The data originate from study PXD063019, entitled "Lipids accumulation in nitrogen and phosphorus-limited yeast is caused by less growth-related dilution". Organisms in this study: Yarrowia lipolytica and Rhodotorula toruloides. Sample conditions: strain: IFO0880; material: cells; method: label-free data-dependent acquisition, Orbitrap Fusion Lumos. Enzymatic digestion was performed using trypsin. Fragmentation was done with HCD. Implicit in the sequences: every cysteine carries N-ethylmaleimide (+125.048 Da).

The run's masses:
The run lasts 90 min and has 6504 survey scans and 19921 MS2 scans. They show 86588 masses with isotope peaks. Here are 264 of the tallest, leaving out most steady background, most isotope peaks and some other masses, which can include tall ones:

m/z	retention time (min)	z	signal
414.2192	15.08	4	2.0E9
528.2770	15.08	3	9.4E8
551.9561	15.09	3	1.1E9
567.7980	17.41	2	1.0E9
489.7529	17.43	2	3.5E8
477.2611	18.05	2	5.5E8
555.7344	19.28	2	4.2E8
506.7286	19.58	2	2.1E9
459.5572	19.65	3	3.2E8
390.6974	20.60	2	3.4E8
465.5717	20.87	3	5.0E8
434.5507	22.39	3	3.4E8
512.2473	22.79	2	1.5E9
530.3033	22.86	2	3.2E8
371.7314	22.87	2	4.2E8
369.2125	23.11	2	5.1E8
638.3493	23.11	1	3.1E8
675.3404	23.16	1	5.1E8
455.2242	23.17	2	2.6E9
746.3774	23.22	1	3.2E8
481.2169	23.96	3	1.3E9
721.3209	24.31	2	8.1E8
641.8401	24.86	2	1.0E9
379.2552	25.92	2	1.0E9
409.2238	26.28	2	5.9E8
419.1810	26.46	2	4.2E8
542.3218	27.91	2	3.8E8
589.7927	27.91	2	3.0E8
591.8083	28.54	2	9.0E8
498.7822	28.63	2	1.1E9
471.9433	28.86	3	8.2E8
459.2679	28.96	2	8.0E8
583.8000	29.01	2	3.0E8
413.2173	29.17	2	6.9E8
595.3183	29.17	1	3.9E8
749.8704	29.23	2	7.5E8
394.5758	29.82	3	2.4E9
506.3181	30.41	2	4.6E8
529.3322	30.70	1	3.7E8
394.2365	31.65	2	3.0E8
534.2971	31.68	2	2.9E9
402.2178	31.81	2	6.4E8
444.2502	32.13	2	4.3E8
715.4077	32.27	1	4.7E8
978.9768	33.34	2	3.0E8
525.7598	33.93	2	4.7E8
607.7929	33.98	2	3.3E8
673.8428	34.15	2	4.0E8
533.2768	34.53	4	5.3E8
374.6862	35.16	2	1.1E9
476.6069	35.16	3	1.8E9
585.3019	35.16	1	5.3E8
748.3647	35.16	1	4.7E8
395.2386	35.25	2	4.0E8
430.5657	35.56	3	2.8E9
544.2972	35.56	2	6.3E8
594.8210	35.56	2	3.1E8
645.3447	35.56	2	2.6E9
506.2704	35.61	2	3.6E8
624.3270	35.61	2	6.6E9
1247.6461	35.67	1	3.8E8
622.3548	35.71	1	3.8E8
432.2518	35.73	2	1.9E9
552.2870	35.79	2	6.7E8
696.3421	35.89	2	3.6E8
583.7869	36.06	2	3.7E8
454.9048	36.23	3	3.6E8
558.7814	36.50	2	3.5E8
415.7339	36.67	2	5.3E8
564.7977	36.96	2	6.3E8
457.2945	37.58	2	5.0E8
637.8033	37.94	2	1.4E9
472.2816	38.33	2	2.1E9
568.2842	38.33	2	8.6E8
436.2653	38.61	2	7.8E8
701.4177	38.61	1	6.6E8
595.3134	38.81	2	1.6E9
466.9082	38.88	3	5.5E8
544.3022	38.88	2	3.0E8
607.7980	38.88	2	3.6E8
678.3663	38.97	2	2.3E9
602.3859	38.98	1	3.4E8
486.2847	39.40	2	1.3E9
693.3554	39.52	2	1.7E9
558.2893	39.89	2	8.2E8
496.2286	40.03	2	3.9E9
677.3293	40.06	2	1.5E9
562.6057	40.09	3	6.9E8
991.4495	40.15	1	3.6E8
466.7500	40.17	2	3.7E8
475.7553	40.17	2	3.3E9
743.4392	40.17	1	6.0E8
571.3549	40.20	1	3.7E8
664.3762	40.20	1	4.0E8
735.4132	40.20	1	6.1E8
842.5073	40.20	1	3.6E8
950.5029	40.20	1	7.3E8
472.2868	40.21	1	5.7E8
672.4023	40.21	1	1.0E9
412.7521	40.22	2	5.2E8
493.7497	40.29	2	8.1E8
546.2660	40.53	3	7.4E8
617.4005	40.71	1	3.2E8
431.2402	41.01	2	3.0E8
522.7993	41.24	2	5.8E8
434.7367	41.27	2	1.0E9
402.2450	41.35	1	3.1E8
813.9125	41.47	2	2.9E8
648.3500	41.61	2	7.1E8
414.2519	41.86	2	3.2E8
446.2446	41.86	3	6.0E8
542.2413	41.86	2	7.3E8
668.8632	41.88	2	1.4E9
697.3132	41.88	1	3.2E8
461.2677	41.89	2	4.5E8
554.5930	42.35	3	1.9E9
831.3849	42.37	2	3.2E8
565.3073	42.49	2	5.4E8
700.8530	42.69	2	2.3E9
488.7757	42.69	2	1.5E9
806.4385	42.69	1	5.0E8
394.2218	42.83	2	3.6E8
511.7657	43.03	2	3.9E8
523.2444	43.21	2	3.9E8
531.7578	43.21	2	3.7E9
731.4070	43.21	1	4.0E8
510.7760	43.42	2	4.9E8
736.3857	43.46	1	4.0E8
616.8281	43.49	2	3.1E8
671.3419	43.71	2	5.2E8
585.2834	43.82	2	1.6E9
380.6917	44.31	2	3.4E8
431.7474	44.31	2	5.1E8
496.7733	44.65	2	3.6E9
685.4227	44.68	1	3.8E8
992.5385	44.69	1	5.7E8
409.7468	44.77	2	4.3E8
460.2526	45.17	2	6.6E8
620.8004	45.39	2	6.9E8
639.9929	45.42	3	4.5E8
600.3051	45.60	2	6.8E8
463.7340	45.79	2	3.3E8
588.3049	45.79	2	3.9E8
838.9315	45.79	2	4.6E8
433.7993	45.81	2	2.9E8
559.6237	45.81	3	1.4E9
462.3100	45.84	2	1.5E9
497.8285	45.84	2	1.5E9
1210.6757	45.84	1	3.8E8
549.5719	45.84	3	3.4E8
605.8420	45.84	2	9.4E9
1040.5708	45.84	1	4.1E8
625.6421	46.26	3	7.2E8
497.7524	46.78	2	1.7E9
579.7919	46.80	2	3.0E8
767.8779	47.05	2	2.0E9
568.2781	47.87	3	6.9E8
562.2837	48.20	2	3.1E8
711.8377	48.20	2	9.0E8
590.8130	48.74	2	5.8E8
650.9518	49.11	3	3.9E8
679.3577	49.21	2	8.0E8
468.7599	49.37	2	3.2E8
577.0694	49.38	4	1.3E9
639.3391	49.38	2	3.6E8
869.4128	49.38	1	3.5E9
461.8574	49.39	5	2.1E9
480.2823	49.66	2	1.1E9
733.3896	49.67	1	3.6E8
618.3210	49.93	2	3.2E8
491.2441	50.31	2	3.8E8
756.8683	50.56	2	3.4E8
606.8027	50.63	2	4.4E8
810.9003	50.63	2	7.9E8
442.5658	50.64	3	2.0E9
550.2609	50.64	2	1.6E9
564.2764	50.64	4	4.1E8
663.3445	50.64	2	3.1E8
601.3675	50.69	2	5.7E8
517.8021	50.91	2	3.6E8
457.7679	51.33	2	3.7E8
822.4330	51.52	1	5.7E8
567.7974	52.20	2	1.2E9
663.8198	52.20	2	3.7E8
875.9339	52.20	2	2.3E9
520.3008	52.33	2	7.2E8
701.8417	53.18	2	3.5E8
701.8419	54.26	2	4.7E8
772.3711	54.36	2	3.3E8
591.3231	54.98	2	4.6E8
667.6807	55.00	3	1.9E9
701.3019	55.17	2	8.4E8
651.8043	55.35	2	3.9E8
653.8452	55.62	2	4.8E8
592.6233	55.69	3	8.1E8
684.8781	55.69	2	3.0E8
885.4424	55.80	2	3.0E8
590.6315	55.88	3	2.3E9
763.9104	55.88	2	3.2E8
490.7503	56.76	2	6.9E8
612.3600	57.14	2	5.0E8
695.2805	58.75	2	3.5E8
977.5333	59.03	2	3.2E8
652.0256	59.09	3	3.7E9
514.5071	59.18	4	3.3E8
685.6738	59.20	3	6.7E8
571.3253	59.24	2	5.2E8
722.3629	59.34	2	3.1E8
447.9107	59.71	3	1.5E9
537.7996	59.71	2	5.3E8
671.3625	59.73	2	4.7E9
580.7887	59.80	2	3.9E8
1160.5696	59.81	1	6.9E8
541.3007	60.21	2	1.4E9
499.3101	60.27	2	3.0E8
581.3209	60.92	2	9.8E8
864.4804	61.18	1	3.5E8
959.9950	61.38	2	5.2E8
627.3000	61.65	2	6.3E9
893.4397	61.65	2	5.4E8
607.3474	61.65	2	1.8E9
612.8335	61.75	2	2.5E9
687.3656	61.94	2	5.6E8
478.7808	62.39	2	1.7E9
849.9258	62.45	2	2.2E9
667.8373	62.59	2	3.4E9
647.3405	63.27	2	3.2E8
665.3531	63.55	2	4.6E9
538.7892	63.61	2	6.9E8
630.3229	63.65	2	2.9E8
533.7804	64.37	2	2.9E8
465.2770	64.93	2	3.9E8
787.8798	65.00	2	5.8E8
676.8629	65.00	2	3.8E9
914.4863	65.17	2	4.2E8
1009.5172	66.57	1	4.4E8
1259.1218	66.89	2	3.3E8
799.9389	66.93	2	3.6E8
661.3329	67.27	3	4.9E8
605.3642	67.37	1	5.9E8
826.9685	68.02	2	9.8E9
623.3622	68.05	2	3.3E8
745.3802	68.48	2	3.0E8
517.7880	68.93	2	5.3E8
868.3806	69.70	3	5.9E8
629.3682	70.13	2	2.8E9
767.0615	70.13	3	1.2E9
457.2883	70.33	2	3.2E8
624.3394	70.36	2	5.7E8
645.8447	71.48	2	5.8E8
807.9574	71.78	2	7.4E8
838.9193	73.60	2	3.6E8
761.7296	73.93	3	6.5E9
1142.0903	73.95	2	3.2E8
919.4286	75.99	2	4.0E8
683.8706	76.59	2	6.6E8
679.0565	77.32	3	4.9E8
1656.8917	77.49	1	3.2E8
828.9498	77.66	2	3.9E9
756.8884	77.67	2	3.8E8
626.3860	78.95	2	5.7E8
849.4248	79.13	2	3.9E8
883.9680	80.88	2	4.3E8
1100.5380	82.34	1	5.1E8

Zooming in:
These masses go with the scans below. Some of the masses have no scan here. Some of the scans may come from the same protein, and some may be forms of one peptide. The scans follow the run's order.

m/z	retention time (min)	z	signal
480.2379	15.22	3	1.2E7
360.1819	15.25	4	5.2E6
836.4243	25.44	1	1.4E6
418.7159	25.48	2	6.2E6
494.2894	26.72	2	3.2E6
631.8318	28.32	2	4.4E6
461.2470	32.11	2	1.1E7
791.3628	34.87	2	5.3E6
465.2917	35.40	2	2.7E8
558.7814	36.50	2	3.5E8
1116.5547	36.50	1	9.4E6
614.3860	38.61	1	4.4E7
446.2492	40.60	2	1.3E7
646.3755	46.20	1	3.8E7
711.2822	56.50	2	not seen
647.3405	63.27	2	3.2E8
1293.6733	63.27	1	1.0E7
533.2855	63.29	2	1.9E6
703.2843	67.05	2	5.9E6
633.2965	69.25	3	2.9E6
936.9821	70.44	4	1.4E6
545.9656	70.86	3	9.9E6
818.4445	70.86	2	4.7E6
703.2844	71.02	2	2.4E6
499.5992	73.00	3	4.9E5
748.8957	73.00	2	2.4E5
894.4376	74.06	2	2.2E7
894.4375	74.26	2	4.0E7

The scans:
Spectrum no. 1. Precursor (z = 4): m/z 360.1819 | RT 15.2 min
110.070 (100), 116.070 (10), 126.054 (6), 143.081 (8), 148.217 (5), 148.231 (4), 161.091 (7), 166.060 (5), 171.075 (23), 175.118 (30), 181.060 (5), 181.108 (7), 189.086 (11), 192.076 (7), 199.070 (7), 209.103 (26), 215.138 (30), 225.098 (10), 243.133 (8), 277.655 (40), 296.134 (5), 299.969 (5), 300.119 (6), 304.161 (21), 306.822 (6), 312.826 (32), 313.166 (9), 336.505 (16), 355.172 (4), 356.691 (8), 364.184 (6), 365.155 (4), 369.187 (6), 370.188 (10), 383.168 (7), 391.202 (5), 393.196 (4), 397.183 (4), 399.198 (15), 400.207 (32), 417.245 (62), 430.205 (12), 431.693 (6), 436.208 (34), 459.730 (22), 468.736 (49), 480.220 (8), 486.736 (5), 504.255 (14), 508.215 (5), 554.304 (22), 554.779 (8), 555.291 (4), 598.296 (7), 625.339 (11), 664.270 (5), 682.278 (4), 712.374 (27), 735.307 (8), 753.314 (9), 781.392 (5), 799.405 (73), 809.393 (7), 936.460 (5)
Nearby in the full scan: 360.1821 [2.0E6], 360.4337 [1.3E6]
Likeliest peptide: LESTAHSSAHLER
Reliability: 99%
From: Uncharacterized protein (FGENESH: predicted gene_15.118, A0A0K3CUM1)
Peak annotations:
imm H: 110.070
internal ST-CO: 161.091
internal ST-H2O: 171.075
y1: 175.118
internal AH-CO: 181.108
internal ST: 189.086
internal AH: 209.103
a2: 215.138
internal HS: 225.098
b2: 243.133
y4²⁺: 277.655
internal AHS: 296.134
y2: 304.161
y8³⁺: 312.826
y9³⁺: 336.505
y6²⁺: 356.691
y10³⁺: 370.188
internal AHSS: 383.168
y7-H2O²⁺: 391.202
internal STAH: 397.183
y11³⁺: 399.198
y7²⁺: 400.207
y3: 417.245
y8-H2O²⁺: 459.730
y8²⁺: 468.736
y9²⁺: 504.255
y4: 554.304
y10²⁺: 554.779
y11²⁺: 598.296
y5: 625.339
y6: 712.374
y7-H2O: 781.392
y7: 799.405
y8: 936.460

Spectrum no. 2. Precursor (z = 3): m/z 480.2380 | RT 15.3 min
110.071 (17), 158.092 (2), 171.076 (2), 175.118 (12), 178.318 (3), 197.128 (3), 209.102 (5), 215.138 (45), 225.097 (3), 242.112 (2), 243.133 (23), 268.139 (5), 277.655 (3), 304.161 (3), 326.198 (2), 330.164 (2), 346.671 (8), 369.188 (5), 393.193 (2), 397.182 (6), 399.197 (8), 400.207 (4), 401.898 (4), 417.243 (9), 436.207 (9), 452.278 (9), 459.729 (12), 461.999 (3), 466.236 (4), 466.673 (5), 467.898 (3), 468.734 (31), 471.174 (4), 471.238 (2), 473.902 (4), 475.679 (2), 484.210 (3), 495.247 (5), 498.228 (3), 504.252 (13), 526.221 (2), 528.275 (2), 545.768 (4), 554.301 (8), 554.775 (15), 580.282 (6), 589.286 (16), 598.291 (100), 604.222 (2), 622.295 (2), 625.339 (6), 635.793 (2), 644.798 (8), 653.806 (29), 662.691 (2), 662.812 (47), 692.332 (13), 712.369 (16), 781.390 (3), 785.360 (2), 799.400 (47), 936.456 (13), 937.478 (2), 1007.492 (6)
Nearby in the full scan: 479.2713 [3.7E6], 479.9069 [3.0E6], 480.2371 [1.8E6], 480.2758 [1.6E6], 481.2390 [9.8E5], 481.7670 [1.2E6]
Likeliest peptide: LESTAHSSAHLER as its M+1 isotope
Reliability: 90%
From: Uncharacterized protein (FGENESH: predicted gene_15.118, A0A0K3CUM1)
Peak annotations:
imm H: 110.071
y1-NH3: 158.092
y1: 175.118
internal AH: 209.102
a2: 215.138
internal HS: 225.097
b2: 243.133
y4²⁺: 277.655
y2: 304.161
b3: 330.164
internal STAH: 397.182
y11³⁺: 399.197
y7²⁺: 400.207
y3: 417.243
y8-H2O²⁺: 459.729
y8²⁺: 468.734
precursor-H2O³⁺: 473.902
y9-H2O²⁺: 495.247
y9²⁺: 504.252
y10-H2O²⁺: 545.768
y4: 554.301
y10²⁺: 554.775
y11-H2O²⁺: 589.286
y11²⁺: 598.291
y5: 625.339
y12-H2O²⁺: 653.806
y12²⁺: 662.812
y6: 712.369
y7-H2O: 781.390
y7: 799.400
y8: 936.456
y9: 1007.492

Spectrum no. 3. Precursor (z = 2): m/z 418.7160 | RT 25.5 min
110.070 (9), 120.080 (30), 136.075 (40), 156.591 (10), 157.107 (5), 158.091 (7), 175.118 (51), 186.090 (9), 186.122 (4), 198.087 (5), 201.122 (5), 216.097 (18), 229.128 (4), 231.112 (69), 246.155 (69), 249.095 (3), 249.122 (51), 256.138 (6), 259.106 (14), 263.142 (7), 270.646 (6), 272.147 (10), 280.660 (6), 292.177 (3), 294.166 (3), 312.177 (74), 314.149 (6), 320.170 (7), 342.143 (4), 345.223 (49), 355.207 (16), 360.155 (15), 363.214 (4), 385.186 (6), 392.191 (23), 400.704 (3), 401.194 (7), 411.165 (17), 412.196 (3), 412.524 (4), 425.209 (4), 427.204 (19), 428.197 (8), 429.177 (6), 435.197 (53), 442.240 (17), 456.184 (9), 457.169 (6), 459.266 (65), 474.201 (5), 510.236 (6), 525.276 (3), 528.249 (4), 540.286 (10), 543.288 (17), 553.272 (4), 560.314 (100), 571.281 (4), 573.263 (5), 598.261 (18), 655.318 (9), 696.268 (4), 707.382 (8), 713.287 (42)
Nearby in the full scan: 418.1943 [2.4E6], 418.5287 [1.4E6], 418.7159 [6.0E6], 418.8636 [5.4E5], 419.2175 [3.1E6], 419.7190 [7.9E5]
Likeliest peptide: EFTNVAR
Reliability: 99%
From: Dynein heavy chain, cytoplasmic (FGENESH: predicted gene_1.107, A0A0K3CAS4)
Peak annotations:
imm F: 120.080
y1-H2O: 157.107
y1-NH3: 158.091
y1: 175.118
internal TN-H2O: 198.087
internal TN: 216.097
y2-NH3: 229.128
y2: 246.155
a2: 249.122
b2-H2O: 259.106
y5-NH3²⁺: 272.147
y5²⁺: 280.660
y3: 345.223
b3-H2O: 360.155
y4-NH3: 442.240
y4: 459.266
b4-H2O: 474.201
y5-NH3: 543.288
y5: 560.314
b5-H2O: 573.263
y6: 707.382
Apparently also in the isolation window: RYDYDLDHR, charge 3, m/z 418.19; its peaks: y2 312.177, b2 320.170, y3 427.204, b3 435.197, y4 540.286, b4 598.261, y5 655.318, b5 713.287

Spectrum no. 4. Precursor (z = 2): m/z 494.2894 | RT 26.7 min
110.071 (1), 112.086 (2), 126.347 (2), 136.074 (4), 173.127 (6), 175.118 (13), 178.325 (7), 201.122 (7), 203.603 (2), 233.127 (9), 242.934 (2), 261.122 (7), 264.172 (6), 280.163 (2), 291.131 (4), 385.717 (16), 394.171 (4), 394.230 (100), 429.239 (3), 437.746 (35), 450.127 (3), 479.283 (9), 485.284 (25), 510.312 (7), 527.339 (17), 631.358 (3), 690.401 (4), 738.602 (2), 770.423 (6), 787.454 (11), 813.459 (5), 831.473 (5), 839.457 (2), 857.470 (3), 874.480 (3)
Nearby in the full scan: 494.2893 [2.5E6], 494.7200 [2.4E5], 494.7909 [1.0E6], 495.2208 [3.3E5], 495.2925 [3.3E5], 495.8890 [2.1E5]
Likeliest peptide: LSPYPVRR
Reliability: 85%
From: Dynein heavy chain, cytoplasmic (FGENESH: predicted gene_1.107, A0A0K3CAS4)
Peak annotations:
imm R-NH3: 112.086
imm Y: 136.074
a2: 173.127
y1: 175.118
b2: 201.122
internal PY-CO: 233.127
internal PY: 261.122
y4²⁺: 264.172
b3-H2O: 280.163
y6-NH3²⁺: 385.717
y6²⁺: 394.230
y7²⁺: 437.746
precursor-H2O²⁺: 485.284
y4-NH3: 510.312
y4: 527.339
y5: 690.401
y6-NH3: 770.423
y6: 787.454
b7: 813.459
y7: 874.480

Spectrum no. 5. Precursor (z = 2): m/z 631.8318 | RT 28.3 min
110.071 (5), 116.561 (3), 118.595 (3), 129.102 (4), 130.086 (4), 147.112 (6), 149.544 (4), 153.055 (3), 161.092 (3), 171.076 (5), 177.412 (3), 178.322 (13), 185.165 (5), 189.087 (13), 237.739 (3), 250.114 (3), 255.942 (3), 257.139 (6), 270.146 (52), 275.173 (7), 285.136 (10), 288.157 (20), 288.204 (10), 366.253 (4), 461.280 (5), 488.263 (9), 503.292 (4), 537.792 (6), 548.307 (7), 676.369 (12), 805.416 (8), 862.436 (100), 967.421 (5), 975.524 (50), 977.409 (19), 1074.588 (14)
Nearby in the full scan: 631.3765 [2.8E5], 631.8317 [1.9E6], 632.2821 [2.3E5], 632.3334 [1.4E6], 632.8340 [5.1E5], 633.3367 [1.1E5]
Likeliest peptide: STVLGEQSSVQK
Reliability: 99%
From: leucine--tRNA ligase (FGENESH: predicted gene_12.68, A0A0K3CMW6)
Peak annotations:
y1-H2O: 129.102
y1-NH3: 130.086
y1: 147.112
a2: 161.092
b2-H2O: 171.076
b2: 189.087
b3-H2O: 270.146
y2: 275.173
b3: 288.157
y4: 461.280
y9²⁺: 488.263
y10²⁺: 537.792
y5: 548.307
y6: 676.369
y7: 805.416
y8: 862.436
y9: 975.524
y10: 1074.588

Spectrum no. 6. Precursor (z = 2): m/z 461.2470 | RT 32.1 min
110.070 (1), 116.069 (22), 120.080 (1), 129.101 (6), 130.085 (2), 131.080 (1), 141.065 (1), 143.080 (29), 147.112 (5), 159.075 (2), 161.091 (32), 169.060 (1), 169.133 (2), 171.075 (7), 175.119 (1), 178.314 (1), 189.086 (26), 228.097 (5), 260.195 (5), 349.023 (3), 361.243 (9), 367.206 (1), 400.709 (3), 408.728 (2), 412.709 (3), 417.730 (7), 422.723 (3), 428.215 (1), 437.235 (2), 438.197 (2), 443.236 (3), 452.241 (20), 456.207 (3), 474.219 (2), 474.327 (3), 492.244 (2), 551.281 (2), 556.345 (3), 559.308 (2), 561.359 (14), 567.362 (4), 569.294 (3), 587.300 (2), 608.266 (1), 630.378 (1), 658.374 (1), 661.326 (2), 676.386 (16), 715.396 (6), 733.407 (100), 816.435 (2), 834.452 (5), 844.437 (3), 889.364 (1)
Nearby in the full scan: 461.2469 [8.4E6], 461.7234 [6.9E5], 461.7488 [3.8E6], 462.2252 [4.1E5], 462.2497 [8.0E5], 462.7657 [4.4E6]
Likeliest peptide: STGN(deam)SLTLK
Reliability: 99%
From: leucine--tRNA ligase (FGENESH: predicted gene_12.68, A0A0K3CMW6)
Peak annotations:
y1-H2O: 129.101
y1-NH3: 130.085
internal TG-CO: 131.080
internal TG-H2O: 141.065
y1: 147.112
internal TG: 159.075
a2: 161.091
b2-H2O: 171.075
b2: 189.086
b3-H2O: 228.097
y2: 260.195
y3: 361.243
y7²⁺: 367.206
y8-H2O²⁺: 408.728
y8²⁺: 417.730
precursor-H2O²⁺: 452.241
y4: 474.327
y5: 561.359
y6-H2O: 658.374
y6: 676.386
y7-H2O: 715.396
y7: 733.407
y8-H2O: 816.435
y8: 834.452

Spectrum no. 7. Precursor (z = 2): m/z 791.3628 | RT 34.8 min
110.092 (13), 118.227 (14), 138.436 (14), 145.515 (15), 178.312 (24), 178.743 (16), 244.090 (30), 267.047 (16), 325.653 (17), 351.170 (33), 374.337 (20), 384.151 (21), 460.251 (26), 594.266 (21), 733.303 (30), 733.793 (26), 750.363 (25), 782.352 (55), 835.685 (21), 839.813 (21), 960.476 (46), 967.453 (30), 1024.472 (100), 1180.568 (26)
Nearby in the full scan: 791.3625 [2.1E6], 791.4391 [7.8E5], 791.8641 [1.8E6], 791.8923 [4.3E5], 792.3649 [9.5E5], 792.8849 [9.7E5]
Likeliest peptide: QSGEGVGPQEYVGM(ox)K
Reliability: 90%
From: leucine--tRNA ligase (FGENESH: predicted gene_12.68, A0A0K3CMW6)
Peak annotations:
internal GEG: 244.090
y3: 351.170
b4-H2O: 384.151
precursor-H2O²⁺: 782.352
y9-CH4SO: 960.476
y8: 967.453
y9: 1024.472
y11: 1180.568

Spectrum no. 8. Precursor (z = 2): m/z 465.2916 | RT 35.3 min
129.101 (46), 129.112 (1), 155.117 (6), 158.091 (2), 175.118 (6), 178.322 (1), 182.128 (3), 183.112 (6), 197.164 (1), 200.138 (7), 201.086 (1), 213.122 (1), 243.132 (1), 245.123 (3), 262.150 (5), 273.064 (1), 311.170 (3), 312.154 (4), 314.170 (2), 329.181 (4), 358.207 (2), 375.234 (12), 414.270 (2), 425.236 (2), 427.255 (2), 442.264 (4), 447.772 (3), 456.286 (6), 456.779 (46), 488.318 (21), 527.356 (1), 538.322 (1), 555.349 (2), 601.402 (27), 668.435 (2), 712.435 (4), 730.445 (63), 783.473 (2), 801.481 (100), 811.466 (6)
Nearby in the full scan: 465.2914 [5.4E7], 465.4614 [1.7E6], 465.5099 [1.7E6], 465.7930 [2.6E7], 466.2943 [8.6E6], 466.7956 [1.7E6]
Likeliest peptide: KAELLLSR
Reliability: 99%
From: leucine--tRNA ligase (FGENESH: predicted gene_12.68, A0A0K3CMW6)
Peak annotations:
imm R: 129.112
y1-NH3: 158.091
y1: 175.118
b2-H2O: 182.128
b2-NH3: 183.112
b2: 200.138
internal AE: 201.086
b4-NH3²⁺: 213.122
internal EL: 243.132
y2-NH3: 245.123
y2: 262.150
b3-H2O: 311.170
b3-NH3: 312.154
internal AEL: 314.170
b3: 329.181
y3-NH3: 358.207
y3: 375.234
a4: 414.270
b4-NH3: 425.236
internal AELL: 427.255
b4: 442.264
precursor-H2O²⁺: 456.286
precursor-NH3²⁺: 456.779
y4: 488.318
a5: 527.356
b5-NH3: 538.322
b5: 555.349
y5: 601.402
b6: 668.435
y6-H2O: 712.435
y6: 730.445
y7-H2O: 783.473
y7: 801.481

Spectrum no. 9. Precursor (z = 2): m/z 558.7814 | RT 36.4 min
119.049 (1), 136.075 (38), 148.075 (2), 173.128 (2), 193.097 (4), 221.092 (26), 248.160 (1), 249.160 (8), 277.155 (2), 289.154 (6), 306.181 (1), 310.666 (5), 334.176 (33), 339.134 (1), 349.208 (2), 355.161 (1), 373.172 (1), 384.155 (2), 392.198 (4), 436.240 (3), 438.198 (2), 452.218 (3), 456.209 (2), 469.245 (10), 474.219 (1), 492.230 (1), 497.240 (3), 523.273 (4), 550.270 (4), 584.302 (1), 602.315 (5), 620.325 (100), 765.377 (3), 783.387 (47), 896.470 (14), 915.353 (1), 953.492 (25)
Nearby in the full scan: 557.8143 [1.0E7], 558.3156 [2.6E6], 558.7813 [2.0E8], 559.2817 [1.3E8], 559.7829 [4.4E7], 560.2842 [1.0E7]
Likeliest peptide: YGLYPSSTTK
Reliability: 99%
From: leucine--tRNA ligase (FGENESH: predicted gene_12.68, A0A0K3CMW6)
Peak annotations:
imm Y: 136.075
a2: 193.097
b2: 221.092
y2: 248.160
internal LY-CO: 249.160
internal LY: 277.155
a3: 306.181
y6²⁺: 310.666
b3: 334.176
y3: 349.208
internal PSST: 373.172
y7²⁺: 392.198
y4: 436.240
a4: 469.245
internal PSSTT: 474.219
b4: 497.240
y5: 523.273
precursor-NH3²⁺: 550.270
y6-H2O: 602.315
y6: 620.325
y7-H2O: 765.377
y7: 783.387
y8: 896.470
y9: 953.492

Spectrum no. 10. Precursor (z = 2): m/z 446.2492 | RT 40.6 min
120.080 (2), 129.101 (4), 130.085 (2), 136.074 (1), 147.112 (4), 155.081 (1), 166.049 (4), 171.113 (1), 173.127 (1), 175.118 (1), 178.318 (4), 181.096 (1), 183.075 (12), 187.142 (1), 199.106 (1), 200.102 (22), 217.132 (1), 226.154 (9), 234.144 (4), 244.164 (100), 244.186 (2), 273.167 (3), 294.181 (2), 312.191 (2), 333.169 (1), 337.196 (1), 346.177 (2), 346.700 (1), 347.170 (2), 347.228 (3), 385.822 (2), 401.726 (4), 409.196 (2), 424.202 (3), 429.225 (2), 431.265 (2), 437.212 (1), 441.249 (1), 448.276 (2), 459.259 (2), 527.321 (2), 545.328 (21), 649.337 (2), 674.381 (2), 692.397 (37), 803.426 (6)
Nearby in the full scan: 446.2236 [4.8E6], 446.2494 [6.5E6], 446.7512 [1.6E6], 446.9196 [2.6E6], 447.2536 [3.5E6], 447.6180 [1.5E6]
Likeliest peptide: AQFPTISK
Reliability: 99%
From: leucine--tRNA ligase (FGENESH: predicted gene_12.68, A0A0K3CMW6)
Peak annotations:
imm F: 120.080
y1-H2O: 129.101
y1-NH3: 130.085
y1: 147.112
internal PT-CO: 171.113
internal PT-H2O: 181.096
b2-NH3: 183.075
internal PT: 199.106
b2: 200.102
y2: 234.144
y5²⁺: 273.167
internal PTI-H2O: 294.181
internal PTI: 312.191
internal FPT: 346.177
y6²⁺: 346.700
b3: 347.170
y3: 347.228
y7-H2O²⁺: 401.726
y4: 448.276
internal FPTI: 459.259
y5-H2O: 527.321
y5: 545.328
y6-H2O: 674.381
y6: 692.397
y7-NH3: 803.426

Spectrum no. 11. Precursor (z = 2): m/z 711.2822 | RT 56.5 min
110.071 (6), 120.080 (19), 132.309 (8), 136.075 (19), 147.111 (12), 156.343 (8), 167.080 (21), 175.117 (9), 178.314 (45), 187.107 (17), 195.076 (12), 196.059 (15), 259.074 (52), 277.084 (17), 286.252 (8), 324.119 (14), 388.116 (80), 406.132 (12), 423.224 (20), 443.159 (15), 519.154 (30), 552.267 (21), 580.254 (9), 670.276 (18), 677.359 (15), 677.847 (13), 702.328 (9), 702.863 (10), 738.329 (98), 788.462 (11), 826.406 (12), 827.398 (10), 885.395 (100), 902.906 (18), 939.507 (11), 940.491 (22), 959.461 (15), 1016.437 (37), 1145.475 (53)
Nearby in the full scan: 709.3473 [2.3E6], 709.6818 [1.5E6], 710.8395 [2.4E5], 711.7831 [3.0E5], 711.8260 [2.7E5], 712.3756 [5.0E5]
Likeliest peptide: EM(ox)EMFGEEFEK
Reliability: 99%
From: leucine--tRNA ligase (FGENESH: predicted gene_12.68, A0A0K3CMW6)
Peak annotations:
imm F: 120.080
y1: 147.111
b2-H2O: 259.074
b2: 277.084
b3-H2O: 388.116
b3: 406.132
y3: 423.224
b4-H2O: 519.154
y4: 552.267
y6: 738.329
y7: 885.395
y8: 1016.437
y9: 1145.475

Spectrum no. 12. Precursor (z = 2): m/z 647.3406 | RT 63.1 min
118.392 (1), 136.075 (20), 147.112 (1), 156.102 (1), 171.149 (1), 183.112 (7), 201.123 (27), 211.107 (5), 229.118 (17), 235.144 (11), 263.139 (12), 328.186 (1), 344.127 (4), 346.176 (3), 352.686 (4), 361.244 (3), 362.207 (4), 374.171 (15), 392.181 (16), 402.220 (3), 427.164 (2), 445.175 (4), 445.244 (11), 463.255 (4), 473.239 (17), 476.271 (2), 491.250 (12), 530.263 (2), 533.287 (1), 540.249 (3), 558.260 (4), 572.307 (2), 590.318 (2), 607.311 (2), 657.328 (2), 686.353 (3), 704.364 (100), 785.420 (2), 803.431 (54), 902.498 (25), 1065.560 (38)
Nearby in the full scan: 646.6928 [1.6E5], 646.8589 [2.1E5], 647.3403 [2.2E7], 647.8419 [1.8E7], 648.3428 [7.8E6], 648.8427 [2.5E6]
Likeliest peptide: EVYVVPMDTIK
Reliability: 99%
From: leucine--tRNA ligase (FGENESH: predicted gene_12.68, A0A0K3CMW6)
Peak annotations:
imm Y: 136.075
y1: 147.112
a2: 201.123
b2-H2O: 211.107
b2: 229.118
internal VY-CO: 235.144
internal VY: 263.139
internal PMD: 344.127
y6²⁺: 352.686
y3: 361.244
internal VYV: 362.207
b3-H2O: 374.171
b3: 392.181
y7²⁺: 402.220
internal PMDT: 445.175
a4: 463.255
b4-H2O: 473.239
y4: 476.271
b4: 491.250
y9²⁺: 533.287
internal PMDTI: 558.260
b5-H2O: 572.307
b5: 590.318
y5: 607.311
y6-H2O: 686.353
y6: 704.364
y7-H2O: 785.420
y7: 803.431
y8: 902.498
y9: 1065.560

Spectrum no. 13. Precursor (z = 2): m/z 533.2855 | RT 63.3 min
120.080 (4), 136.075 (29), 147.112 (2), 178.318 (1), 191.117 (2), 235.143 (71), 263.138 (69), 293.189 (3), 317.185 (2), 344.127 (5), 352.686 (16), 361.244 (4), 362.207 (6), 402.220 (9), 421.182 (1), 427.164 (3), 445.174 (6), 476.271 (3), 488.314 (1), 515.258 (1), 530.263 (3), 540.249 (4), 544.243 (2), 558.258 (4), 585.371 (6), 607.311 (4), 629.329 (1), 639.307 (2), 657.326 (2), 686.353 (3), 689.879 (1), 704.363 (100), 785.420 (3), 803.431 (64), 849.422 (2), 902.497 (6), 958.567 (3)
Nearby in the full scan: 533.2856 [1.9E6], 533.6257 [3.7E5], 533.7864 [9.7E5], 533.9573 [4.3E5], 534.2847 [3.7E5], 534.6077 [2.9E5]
Relative to scan 12, the neutral mass is about 228.11 Da lighter. Recurring here: that scan's y3, y4, y5, y6, y6²⁺, y7, y7²⁺ and y8. Moved by the same mass: scan 12's b4 to 263.138 (b2 here), b5 to 362.207 (b3 here).
Likeliest peptide: YVVPMDTIK
Reliability: 99%
From: leucine--tRNA ligase (FGENESH: predicted gene_12.68, A0A0K3CMW6)
Peak annotations:
imm Y: 136.075
y1: 147.112
a2: 235.143
b2: 263.138
internal PMD: 344.127
y6²⁺: 352.686
y3: 361.244
b3: 362.207
y7²⁺: 402.220
internal PMDT: 445.174
y4: 476.271
internal PMDTI: 558.258
y5: 607.311
y6-H2O: 686.353
y6: 704.363
y7-H2O: 785.420
y7: 803.431
y8: 902.497

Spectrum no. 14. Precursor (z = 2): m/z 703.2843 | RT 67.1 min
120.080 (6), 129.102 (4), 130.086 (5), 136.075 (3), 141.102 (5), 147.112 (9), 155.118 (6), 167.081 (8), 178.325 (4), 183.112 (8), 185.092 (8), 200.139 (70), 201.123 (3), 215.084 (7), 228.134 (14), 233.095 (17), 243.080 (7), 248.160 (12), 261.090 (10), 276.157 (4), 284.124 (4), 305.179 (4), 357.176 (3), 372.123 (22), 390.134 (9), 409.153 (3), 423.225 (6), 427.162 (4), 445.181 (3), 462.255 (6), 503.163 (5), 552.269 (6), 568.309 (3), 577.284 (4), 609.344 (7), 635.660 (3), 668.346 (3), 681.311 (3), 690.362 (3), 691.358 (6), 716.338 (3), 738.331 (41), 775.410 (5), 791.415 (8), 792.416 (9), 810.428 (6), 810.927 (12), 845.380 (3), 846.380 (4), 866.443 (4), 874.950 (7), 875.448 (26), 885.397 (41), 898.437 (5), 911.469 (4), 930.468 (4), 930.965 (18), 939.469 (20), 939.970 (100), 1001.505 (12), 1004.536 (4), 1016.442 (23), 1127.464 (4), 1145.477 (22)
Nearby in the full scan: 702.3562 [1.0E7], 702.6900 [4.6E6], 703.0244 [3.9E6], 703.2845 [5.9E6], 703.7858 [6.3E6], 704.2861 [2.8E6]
Compared with scan 11, the neutral mass is about 16.00 Da lighter. The peaks in common include scan 11's y1, y3, y4, y6, y7, y8 and y9. Moved by the same mass: scan 11's b2 to 261.090, b3 to 390.134.
Likeliest peptide: EMEMFGEEFEK
Reliability: 99%
From: leucine--tRNA ligase (FGENESH: predicted gene_12.68, A0A0K3CMW6)
Peak annotations:
imm F: 120.080
y1-H2O: 129.102
y1-NH3: 130.086
y1: 147.112
a2: 233.095
b2-H2O: 243.080
b2: 261.090
y2: 276.157
b3-H2O: 372.123
b3: 390.134
y3: 423.225
b4-H2O: 503.163
y4: 552.269
y5: 681.311
y6: 738.331
y7: 885.397
y8: 1016.442
y9-H2O: 1127.464
y9: 1145.477
Apparently also in the isolation window: NIEEARPFDQLTIDDVTK, charge 3, m/z 702.02; its peaks: b2 228.134, y2 248.160, b3 357.176, y4 462.255, y5 577.284, y7 791.415

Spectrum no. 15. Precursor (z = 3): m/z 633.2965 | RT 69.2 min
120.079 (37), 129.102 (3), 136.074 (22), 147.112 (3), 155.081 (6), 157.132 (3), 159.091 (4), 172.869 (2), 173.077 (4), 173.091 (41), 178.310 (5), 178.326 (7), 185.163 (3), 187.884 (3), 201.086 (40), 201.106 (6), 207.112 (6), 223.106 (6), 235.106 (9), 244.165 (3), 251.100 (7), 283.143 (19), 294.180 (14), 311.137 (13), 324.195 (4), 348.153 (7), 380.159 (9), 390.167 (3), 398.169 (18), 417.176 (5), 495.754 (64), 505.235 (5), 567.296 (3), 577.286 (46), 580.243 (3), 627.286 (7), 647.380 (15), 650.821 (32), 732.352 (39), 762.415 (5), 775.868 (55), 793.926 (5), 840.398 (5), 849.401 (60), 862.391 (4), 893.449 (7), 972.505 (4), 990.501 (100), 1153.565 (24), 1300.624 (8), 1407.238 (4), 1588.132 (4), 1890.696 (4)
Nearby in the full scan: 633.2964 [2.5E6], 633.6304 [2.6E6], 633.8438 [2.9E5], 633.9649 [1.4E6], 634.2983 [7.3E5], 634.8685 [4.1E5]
Likeliest peptide: AEFSYFYPMDIRSSGK
Reliability: 99%
From: leucine--tRNA ligase (FGENESH: predicted gene_12.68, A0A0K3CMW6)
Peak annotations:
imm F: 120.079
y1-H2O: 129.102
imm Y: 136.074
y1: 147.112
a2: 173.091
b2: 201.086
internal FS-CO: 207.112
internal SY-CO: 223.106
internal FS: 235.106
internal SY: 251.100
internal YF-CO: 283.143
internal YF: 311.137
y6²⁺: 324.195
b3: 348.153
internal FSY-H2O: 380.159
internal FSY: 398.169
b4-H2O: 417.176
y9²⁺: 495.754
y10²⁺: 577.286
b5-H2O: 580.243
y6: 647.380
y11²⁺: 650.821
y12²⁺: 732.352
y7: 762.415
y13²⁺: 775.868
y14-H2O²⁺: 840.398
y14²⁺: 849.401
y8: 893.449
y9: 990.501
y10: 1153.565
y11: 1300.624

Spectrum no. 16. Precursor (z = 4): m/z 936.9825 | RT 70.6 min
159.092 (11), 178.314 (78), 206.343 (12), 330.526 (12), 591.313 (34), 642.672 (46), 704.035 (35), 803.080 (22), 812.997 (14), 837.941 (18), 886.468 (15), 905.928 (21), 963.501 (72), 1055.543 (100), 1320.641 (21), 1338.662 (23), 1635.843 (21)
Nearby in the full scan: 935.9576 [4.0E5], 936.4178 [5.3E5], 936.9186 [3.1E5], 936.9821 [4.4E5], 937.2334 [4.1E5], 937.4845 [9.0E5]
Likeliest peptide: DLNTSLQSHGVSVPSLPSPGPPPPIPPRPSSSSPSSGK
Reliability: 60%
From: Bulb-type lectin domain-containing protein (AAT19DRAFT_11995, A0A2T0AF01), if the peptide is right
Peak annotations:
y18³⁺: 591.313
y20³⁺: 642.672
y22³⁺: 704.035
y25³⁺: 803.080
y17²⁺: 837.941
y18²⁺: 886.468
y20²⁺: 963.501
y22²⁺: 1055.543
b13-H2O: 1320.641
b13: 1338.662
b16: 1635.843

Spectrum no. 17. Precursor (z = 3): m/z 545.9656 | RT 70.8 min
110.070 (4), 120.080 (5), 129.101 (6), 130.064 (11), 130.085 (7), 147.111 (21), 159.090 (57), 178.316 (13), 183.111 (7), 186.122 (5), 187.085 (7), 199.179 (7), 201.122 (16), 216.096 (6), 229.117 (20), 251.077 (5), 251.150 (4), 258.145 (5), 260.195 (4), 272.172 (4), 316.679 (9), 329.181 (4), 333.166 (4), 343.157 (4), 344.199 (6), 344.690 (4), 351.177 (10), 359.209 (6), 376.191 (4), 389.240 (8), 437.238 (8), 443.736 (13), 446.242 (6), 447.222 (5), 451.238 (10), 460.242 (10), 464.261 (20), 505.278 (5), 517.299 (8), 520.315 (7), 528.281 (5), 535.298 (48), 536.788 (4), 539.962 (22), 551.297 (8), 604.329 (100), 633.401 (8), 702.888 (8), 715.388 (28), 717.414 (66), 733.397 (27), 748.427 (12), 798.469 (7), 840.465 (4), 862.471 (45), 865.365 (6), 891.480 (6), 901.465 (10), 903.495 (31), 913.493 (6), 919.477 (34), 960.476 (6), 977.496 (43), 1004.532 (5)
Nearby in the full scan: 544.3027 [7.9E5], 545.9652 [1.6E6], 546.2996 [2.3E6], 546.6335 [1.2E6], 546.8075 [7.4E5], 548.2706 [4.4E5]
Likeliest peptide: NVHLAPTWLSQLEK
Reliability: 99%
From: Dynein heavy chain, cytoplasmic (FGENESH: predicted gene_1.107, A0A0K3CAS4)
Peak annotations:
imm H: 110.070
y1-H2O: 129.101
y1-NH3: 130.085
y1: 147.111
imm W: 159.090
internal LS-H2O: 183.111
a2: 186.122
internal LS: 201.122
internal SQ: 216.096
internal HL: 251.150
y2-H2O: 258.145
b6²⁺: 316.679
internal LSQ: 329.181
b3-H2O: 333.166
b3: 351.177
y6²⁺: 359.209
y3: 389.240
y7-NH3²⁺: 443.736
b8-H2O²⁺: 451.238
b8²⁺: 460.242
b4: 464.261
y4: 517.299
b5: 535.298
precursor-H2O³⁺: 539.962
y9²⁺: 551.297
y5: 604.329
y12-H2O²⁺: 702.888
b7-H2O: 715.388
y6: 717.414
b7: 733.397
a8: 891.480
b8-H2O: 901.465
y7: 903.495
b8: 919.477
y8: 1004.532

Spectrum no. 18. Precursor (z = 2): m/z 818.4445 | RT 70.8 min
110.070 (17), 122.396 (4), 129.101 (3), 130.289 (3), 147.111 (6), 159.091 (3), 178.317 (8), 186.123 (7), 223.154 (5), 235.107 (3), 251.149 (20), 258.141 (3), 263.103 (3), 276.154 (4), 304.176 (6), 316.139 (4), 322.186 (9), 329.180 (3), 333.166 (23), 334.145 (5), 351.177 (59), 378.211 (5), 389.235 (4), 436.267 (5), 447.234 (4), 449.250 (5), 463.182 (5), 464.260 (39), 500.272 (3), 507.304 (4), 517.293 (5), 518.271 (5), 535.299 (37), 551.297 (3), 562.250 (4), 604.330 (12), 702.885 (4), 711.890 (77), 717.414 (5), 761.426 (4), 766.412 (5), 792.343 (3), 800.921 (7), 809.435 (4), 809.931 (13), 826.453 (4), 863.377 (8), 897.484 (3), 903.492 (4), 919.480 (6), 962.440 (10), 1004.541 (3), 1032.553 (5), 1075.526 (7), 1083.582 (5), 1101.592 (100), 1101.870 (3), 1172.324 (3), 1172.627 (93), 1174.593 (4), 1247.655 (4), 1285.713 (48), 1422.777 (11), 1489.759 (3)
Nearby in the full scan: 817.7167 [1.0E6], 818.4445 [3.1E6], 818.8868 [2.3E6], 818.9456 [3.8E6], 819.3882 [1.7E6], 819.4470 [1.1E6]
The same neutral mass as scan 17, in a different charge state and at about the same time. Shared peaks include scan 17's y1, y3, y4, y5, y6, y7, y8 and y9²⁺.
Likeliest peptide: NVHLAPTWLSQLEK
Reliability: 99%
From: Dynein heavy chain, cytoplasmic (FGENESH: predicted gene_1.107, A0A0K3CAS4)
Peak annotations:
imm H: 110.070
y1-H2O: 129.101
y1: 147.111
imm W: 159.091
a2: 186.123
internal HL-CO: 223.154
internal HL: 251.149
y2-H2O: 258.141
y2: 276.154
internal HLA: 322.186
internal LSQ: 329.180
b3-H2O: 333.166
b3-NH3: 334.145
b3: 351.177
y3: 389.235
a4: 436.267
b4-NH3: 447.234
b4: 464.260
y4-NH3: 500.272
a5: 507.304
y4: 517.293
b5-NH3: 518.271
b5: 535.299
y9²⁺: 551.297
y5: 604.330
y12-H2O²⁺: 702.885
y12²⁺: 711.890
y6: 717.414
y13²⁺: 761.426
precursor-H2O²⁺: 809.435
precursor-NH3²⁺: 809.931
y7: 903.492
b8: 919.480
y8: 1004.541
b9: 1032.553
y9-H2O: 1083.582
y9: 1101.592
y10: 1172.627
b11: 1247.655
y11: 1285.713
y12: 1422.777
b13: 1489.759
Apparently also in the isolation window: DFAEVIVANDDDSVK, charge 2, m/z 818.89; its peaks: b2 263.103, b4 463.182, b5 562.250, y8 863.377, y9 962.440, y10 1075.526, y11 1174.593

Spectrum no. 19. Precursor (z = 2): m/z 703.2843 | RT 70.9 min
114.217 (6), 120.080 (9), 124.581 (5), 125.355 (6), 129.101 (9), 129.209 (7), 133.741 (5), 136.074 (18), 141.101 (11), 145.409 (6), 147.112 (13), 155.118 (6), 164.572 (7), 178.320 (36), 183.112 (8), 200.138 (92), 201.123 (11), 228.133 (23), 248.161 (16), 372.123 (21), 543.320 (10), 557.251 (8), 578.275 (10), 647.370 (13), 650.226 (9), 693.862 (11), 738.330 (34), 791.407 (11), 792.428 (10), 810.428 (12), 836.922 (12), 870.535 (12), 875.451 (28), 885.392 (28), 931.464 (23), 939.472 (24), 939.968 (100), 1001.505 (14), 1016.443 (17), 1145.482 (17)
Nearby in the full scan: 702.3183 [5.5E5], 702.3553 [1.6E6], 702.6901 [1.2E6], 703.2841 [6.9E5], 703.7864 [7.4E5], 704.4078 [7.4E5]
Same precursor as scan 14, but 4 min later. Shared peaks include that scan's y1, y6, y7, y8 and y9.
Likeliest peptide: EMEMFGEEFEK
Reliability: 99%
From: leucine--tRNA ligase (FGENESH: predicted gene_12.68, A0A0K3CMW6)
Peak annotations:
imm F: 120.080
y1-H2O: 129.101
y1: 147.112
b3-H2O: 372.123
b5-H2O: 650.226
y6: 738.330
y7: 885.392
y8: 1016.443
y9: 1145.482

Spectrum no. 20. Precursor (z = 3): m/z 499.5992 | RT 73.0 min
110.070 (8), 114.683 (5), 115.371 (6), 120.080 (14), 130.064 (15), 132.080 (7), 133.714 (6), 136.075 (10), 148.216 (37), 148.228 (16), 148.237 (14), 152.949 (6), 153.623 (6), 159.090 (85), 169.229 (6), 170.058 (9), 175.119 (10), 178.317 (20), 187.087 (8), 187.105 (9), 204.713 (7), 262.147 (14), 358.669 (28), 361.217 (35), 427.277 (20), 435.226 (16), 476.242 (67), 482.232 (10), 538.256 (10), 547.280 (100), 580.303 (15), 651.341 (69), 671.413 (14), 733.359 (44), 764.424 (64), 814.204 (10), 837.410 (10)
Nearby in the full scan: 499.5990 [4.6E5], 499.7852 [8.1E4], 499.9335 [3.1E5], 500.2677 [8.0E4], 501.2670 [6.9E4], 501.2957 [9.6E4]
Likeliest peptide: TDHLIALWADVSR
Reliability: 99%
From: Dynein heavy chain, cytoplasmic (FGENESH: predicted gene_1.107, A0A0K3CAS4)
Peak annotations:
imm H: 110.070
imm W: 159.090
y1: 175.119
internal VS: 187.105
y2: 262.147
y6-NH3²⁺: 358.669
y3: 361.217
y4: 476.242
y5: 547.280
b5: 580.303
b6: 651.341
y6: 733.359
b7: 764.424

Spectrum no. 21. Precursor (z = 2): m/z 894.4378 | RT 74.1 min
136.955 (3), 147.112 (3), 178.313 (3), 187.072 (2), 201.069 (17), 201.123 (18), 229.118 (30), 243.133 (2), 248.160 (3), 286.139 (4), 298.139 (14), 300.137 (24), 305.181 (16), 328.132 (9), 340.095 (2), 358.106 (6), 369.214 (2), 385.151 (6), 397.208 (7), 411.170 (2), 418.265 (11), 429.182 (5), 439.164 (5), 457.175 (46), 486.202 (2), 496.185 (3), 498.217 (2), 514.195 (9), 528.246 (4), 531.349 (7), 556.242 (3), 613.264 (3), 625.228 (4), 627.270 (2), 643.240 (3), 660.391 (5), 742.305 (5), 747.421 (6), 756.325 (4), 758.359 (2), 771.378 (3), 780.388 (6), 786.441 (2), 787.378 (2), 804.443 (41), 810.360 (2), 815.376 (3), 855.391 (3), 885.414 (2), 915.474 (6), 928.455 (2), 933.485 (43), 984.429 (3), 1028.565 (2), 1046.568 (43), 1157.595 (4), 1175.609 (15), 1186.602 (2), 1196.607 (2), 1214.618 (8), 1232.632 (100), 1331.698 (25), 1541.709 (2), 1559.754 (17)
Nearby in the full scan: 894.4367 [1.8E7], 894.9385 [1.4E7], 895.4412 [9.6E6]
Likeliest peptide: VECVGELEGSELLGTK
Reliability: 99%
From: leucine--tRNA ligase (FGENESH: predicted gene_12.68, A0A0K3CMW6)
Peak annotations:
y1: 147.112
internal GE: 187.072
a2: 201.123
b2: 229.118
internal EL: 243.133
y2: 248.160
internal VGE: 286.139
internal CV-CO: 300.137
y3: 305.181
internal CV: 328.132
internal EC-H2O: 340.095
internal EC: 358.106
internal CVG: 385.151
y4: 418.265
a3: 429.182
b3-H2O: 439.164
b3: 457.175
internal ECVG: 514.195
a4: 528.246
y5: 531.349
b4: 556.242
b5: 613.264
y6: 660.391
b6: 742.305
y7: 747.421
y14-H2O²⁺: 771.378
y14²⁺: 780.388
y8-H2O: 786.441
y8: 804.443
b7: 855.391
y9-H2O: 915.474
y9: 933.485
b8: 984.429
y10-H2O: 1028.565
y10: 1046.568
y11-H2O: 1157.595
y11: 1175.609
y12-H2O: 1214.618
y12: 1232.632
y13: 1331.698
y14: 1559.754

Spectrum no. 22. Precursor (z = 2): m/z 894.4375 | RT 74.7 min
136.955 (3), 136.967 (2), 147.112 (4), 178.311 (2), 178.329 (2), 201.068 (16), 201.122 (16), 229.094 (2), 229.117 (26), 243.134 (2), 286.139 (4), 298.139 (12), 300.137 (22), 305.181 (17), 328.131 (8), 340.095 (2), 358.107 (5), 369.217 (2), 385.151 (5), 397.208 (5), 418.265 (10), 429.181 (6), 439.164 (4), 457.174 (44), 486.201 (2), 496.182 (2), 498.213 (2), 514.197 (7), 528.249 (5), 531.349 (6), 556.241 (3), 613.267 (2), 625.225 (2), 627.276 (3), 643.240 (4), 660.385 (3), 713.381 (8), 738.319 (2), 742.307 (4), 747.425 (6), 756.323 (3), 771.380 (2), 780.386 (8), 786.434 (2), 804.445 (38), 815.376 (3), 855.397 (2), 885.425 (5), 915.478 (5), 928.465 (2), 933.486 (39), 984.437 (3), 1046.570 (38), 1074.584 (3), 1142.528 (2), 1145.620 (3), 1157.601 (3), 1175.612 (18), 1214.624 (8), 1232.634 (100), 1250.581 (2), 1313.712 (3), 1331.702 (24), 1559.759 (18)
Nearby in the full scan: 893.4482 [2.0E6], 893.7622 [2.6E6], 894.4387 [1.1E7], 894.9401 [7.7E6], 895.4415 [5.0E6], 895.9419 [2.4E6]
Same precursor as scan 21. Recurring here: scan 21's y8, y9, y10, y11, y12, y13, y14 and y14²⁺.
Likeliest peptide: VECVGELEGSELLGTK
Reliability: 99%
From: leucine--tRNA ligase (FGENESH: predicted gene_12.68, A0A0K3CMW6)
Peak annotations:
y1: 147.112
a2: 201.122
b2: 229.117
internal EL: 243.134
internal VGE: 286.139
internal CV-CO: 300.137
y3: 305.181
internal CV: 328.131
internal EC-H2O: 340.095
internal EC: 358.107
internal CVG: 385.151
y4: 418.265
a3: 429.181
b3-H2O: 439.164
b3: 457.174
internal ECVG: 514.197
a4: 528.249
y5: 531.349
b4: 556.241
b5: 613.267
y6: 660.385
b6: 742.307
y7: 747.425
y14-H2O²⁺: 771.380
y14²⁺: 780.386
y8-H2O: 786.434
y8: 804.445
b7: 855.397
precursor-H2O²⁺: 885.425
y9-H2O: 915.478
y9: 933.486
b8: 984.437
y10: 1046.570
y11-H2O: 1157.601
y11: 1175.612
y12-H2O: 1214.624
y12: 1232.634
y13: 1331.702
y14: 1559.759

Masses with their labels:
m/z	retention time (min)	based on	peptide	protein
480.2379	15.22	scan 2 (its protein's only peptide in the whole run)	LESTAHSSAHLER as its M+1 isotope	Uncharacterized protein (A0A0K3CUM1) (rests on one peptide)
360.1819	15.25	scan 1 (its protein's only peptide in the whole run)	LESTAHSSAHLER	Uncharacterized protein (A0A0K3CUM1) (rests on one peptide)
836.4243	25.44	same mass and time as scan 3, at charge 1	EFTNVAR	Dynein heavy chain, cytoplasmic (A0A0K3CAS4)
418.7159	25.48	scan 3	EFTNVAR	Dynein heavy chain, cytoplasmic (A0A0K3CAS4)
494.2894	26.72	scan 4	LSPYPVRR	Dynein heavy chain, cytoplasmic (A0A0K3CAS4)
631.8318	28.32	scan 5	STVLGEQSSVQK	leucine--tRNA ligase (A0A0K3CMW6)
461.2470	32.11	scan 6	STGN(deam)SLTLK	leucine--tRNA ligase (A0A0K3CMW6)
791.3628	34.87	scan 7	QSGEGVGPQEYVGM(ox)K	leucine--tRNA ligase (A0A0K3CMW6)
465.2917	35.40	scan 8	KAELLLSR	leucine--tRNA ligase (A0A0K3CMW6)
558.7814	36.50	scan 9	YGLYPSSTTK	leucine--tRNA ligase (A0A0K3CMW6)
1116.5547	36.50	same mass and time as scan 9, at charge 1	YGLYPSSTTK	leucine--tRNA ligase (A0A0K3CMW6)
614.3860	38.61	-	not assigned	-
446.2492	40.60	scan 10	AQFPTISK	leucine--tRNA ligase (A0A0K3CMW6)
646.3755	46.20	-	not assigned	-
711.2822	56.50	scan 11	EM(ox)EMFGEEFEK	leucine--tRNA ligase (A0A0K3CMW6)
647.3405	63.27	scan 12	EVYVVPMDTIK	leucine--tRNA ligase (A0A0K3CMW6)
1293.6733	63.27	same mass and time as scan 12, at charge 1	EVYVVPMDTIK	leucine--tRNA ligase (A0A0K3CMW6)
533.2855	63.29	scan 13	YVVPMDTIK	leucine--tRNA ligase (A0A0K3CMW6)
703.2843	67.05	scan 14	EMEMFGEEFEK	leucine--tRNA ligase (A0A0K3CMW6)
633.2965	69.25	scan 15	AEFSYFYPMDIRSSGK	leucine--tRNA ligase (A0A0K3CMW6)
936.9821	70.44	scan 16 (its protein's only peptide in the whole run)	DLNTSLQSHGVSVPSLPSPGPPPPIPPRPSSSSPSSGK (uncertain)	Bulb-type lectin domain-containing protein (A0A2T0AF01), if the peptide is right (rests on one peptide)
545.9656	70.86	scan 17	NVHLAPTWLSQLEK	Dynein heavy chain, cytoplasmic (A0A0K3CAS4)
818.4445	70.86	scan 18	NVHLAPTWLSQLEK	Dynein heavy chain, cytoplasmic (A0A0K3CAS4)
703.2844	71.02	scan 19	EMEMFGEEFEK	leucine--tRNA ligase (A0A0K3CMW6)
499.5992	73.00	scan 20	TDHLIALWADVSR	Dynein heavy chain, cytoplasmic (A0A0K3CAS4)
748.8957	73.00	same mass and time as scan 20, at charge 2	TDHLIALWADVSR	Dynein heavy chain, cytoplasmic (A0A0K3CAS4)
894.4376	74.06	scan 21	VECVGELEGSELLGTK	leucine--tRNA ligase (A0A0K3CMW6)
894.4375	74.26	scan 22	VECVGELEGSELLGTK	leucine--tRNA ligase (A0A0K3CMW6)

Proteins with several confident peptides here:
- Scans 3, 4, 17, 18 and 20: 4 peptides of Dynein heavy chain, cytoplasmic (FGENESH: predicted gene_1.107, A0A0K3CAS4). These scans cover residues 402-409, 462-468, 897-909 and 4114-4127 of its 4364 residues.
- Scans 5, 6, 7, 8, 9, 10, 11, 12, 13, 14, 15, 19, 21 and 22: 11 peptides of leucine--tRNA ligase (FGENESH: predicted gene_12.68, A0A0K3CMW6). These scans cover residues 139-149, 296-310, 358-367, 397-412, 422-432, 589-596, 707-722, 765-773 and 920-939 of its 1120 residues.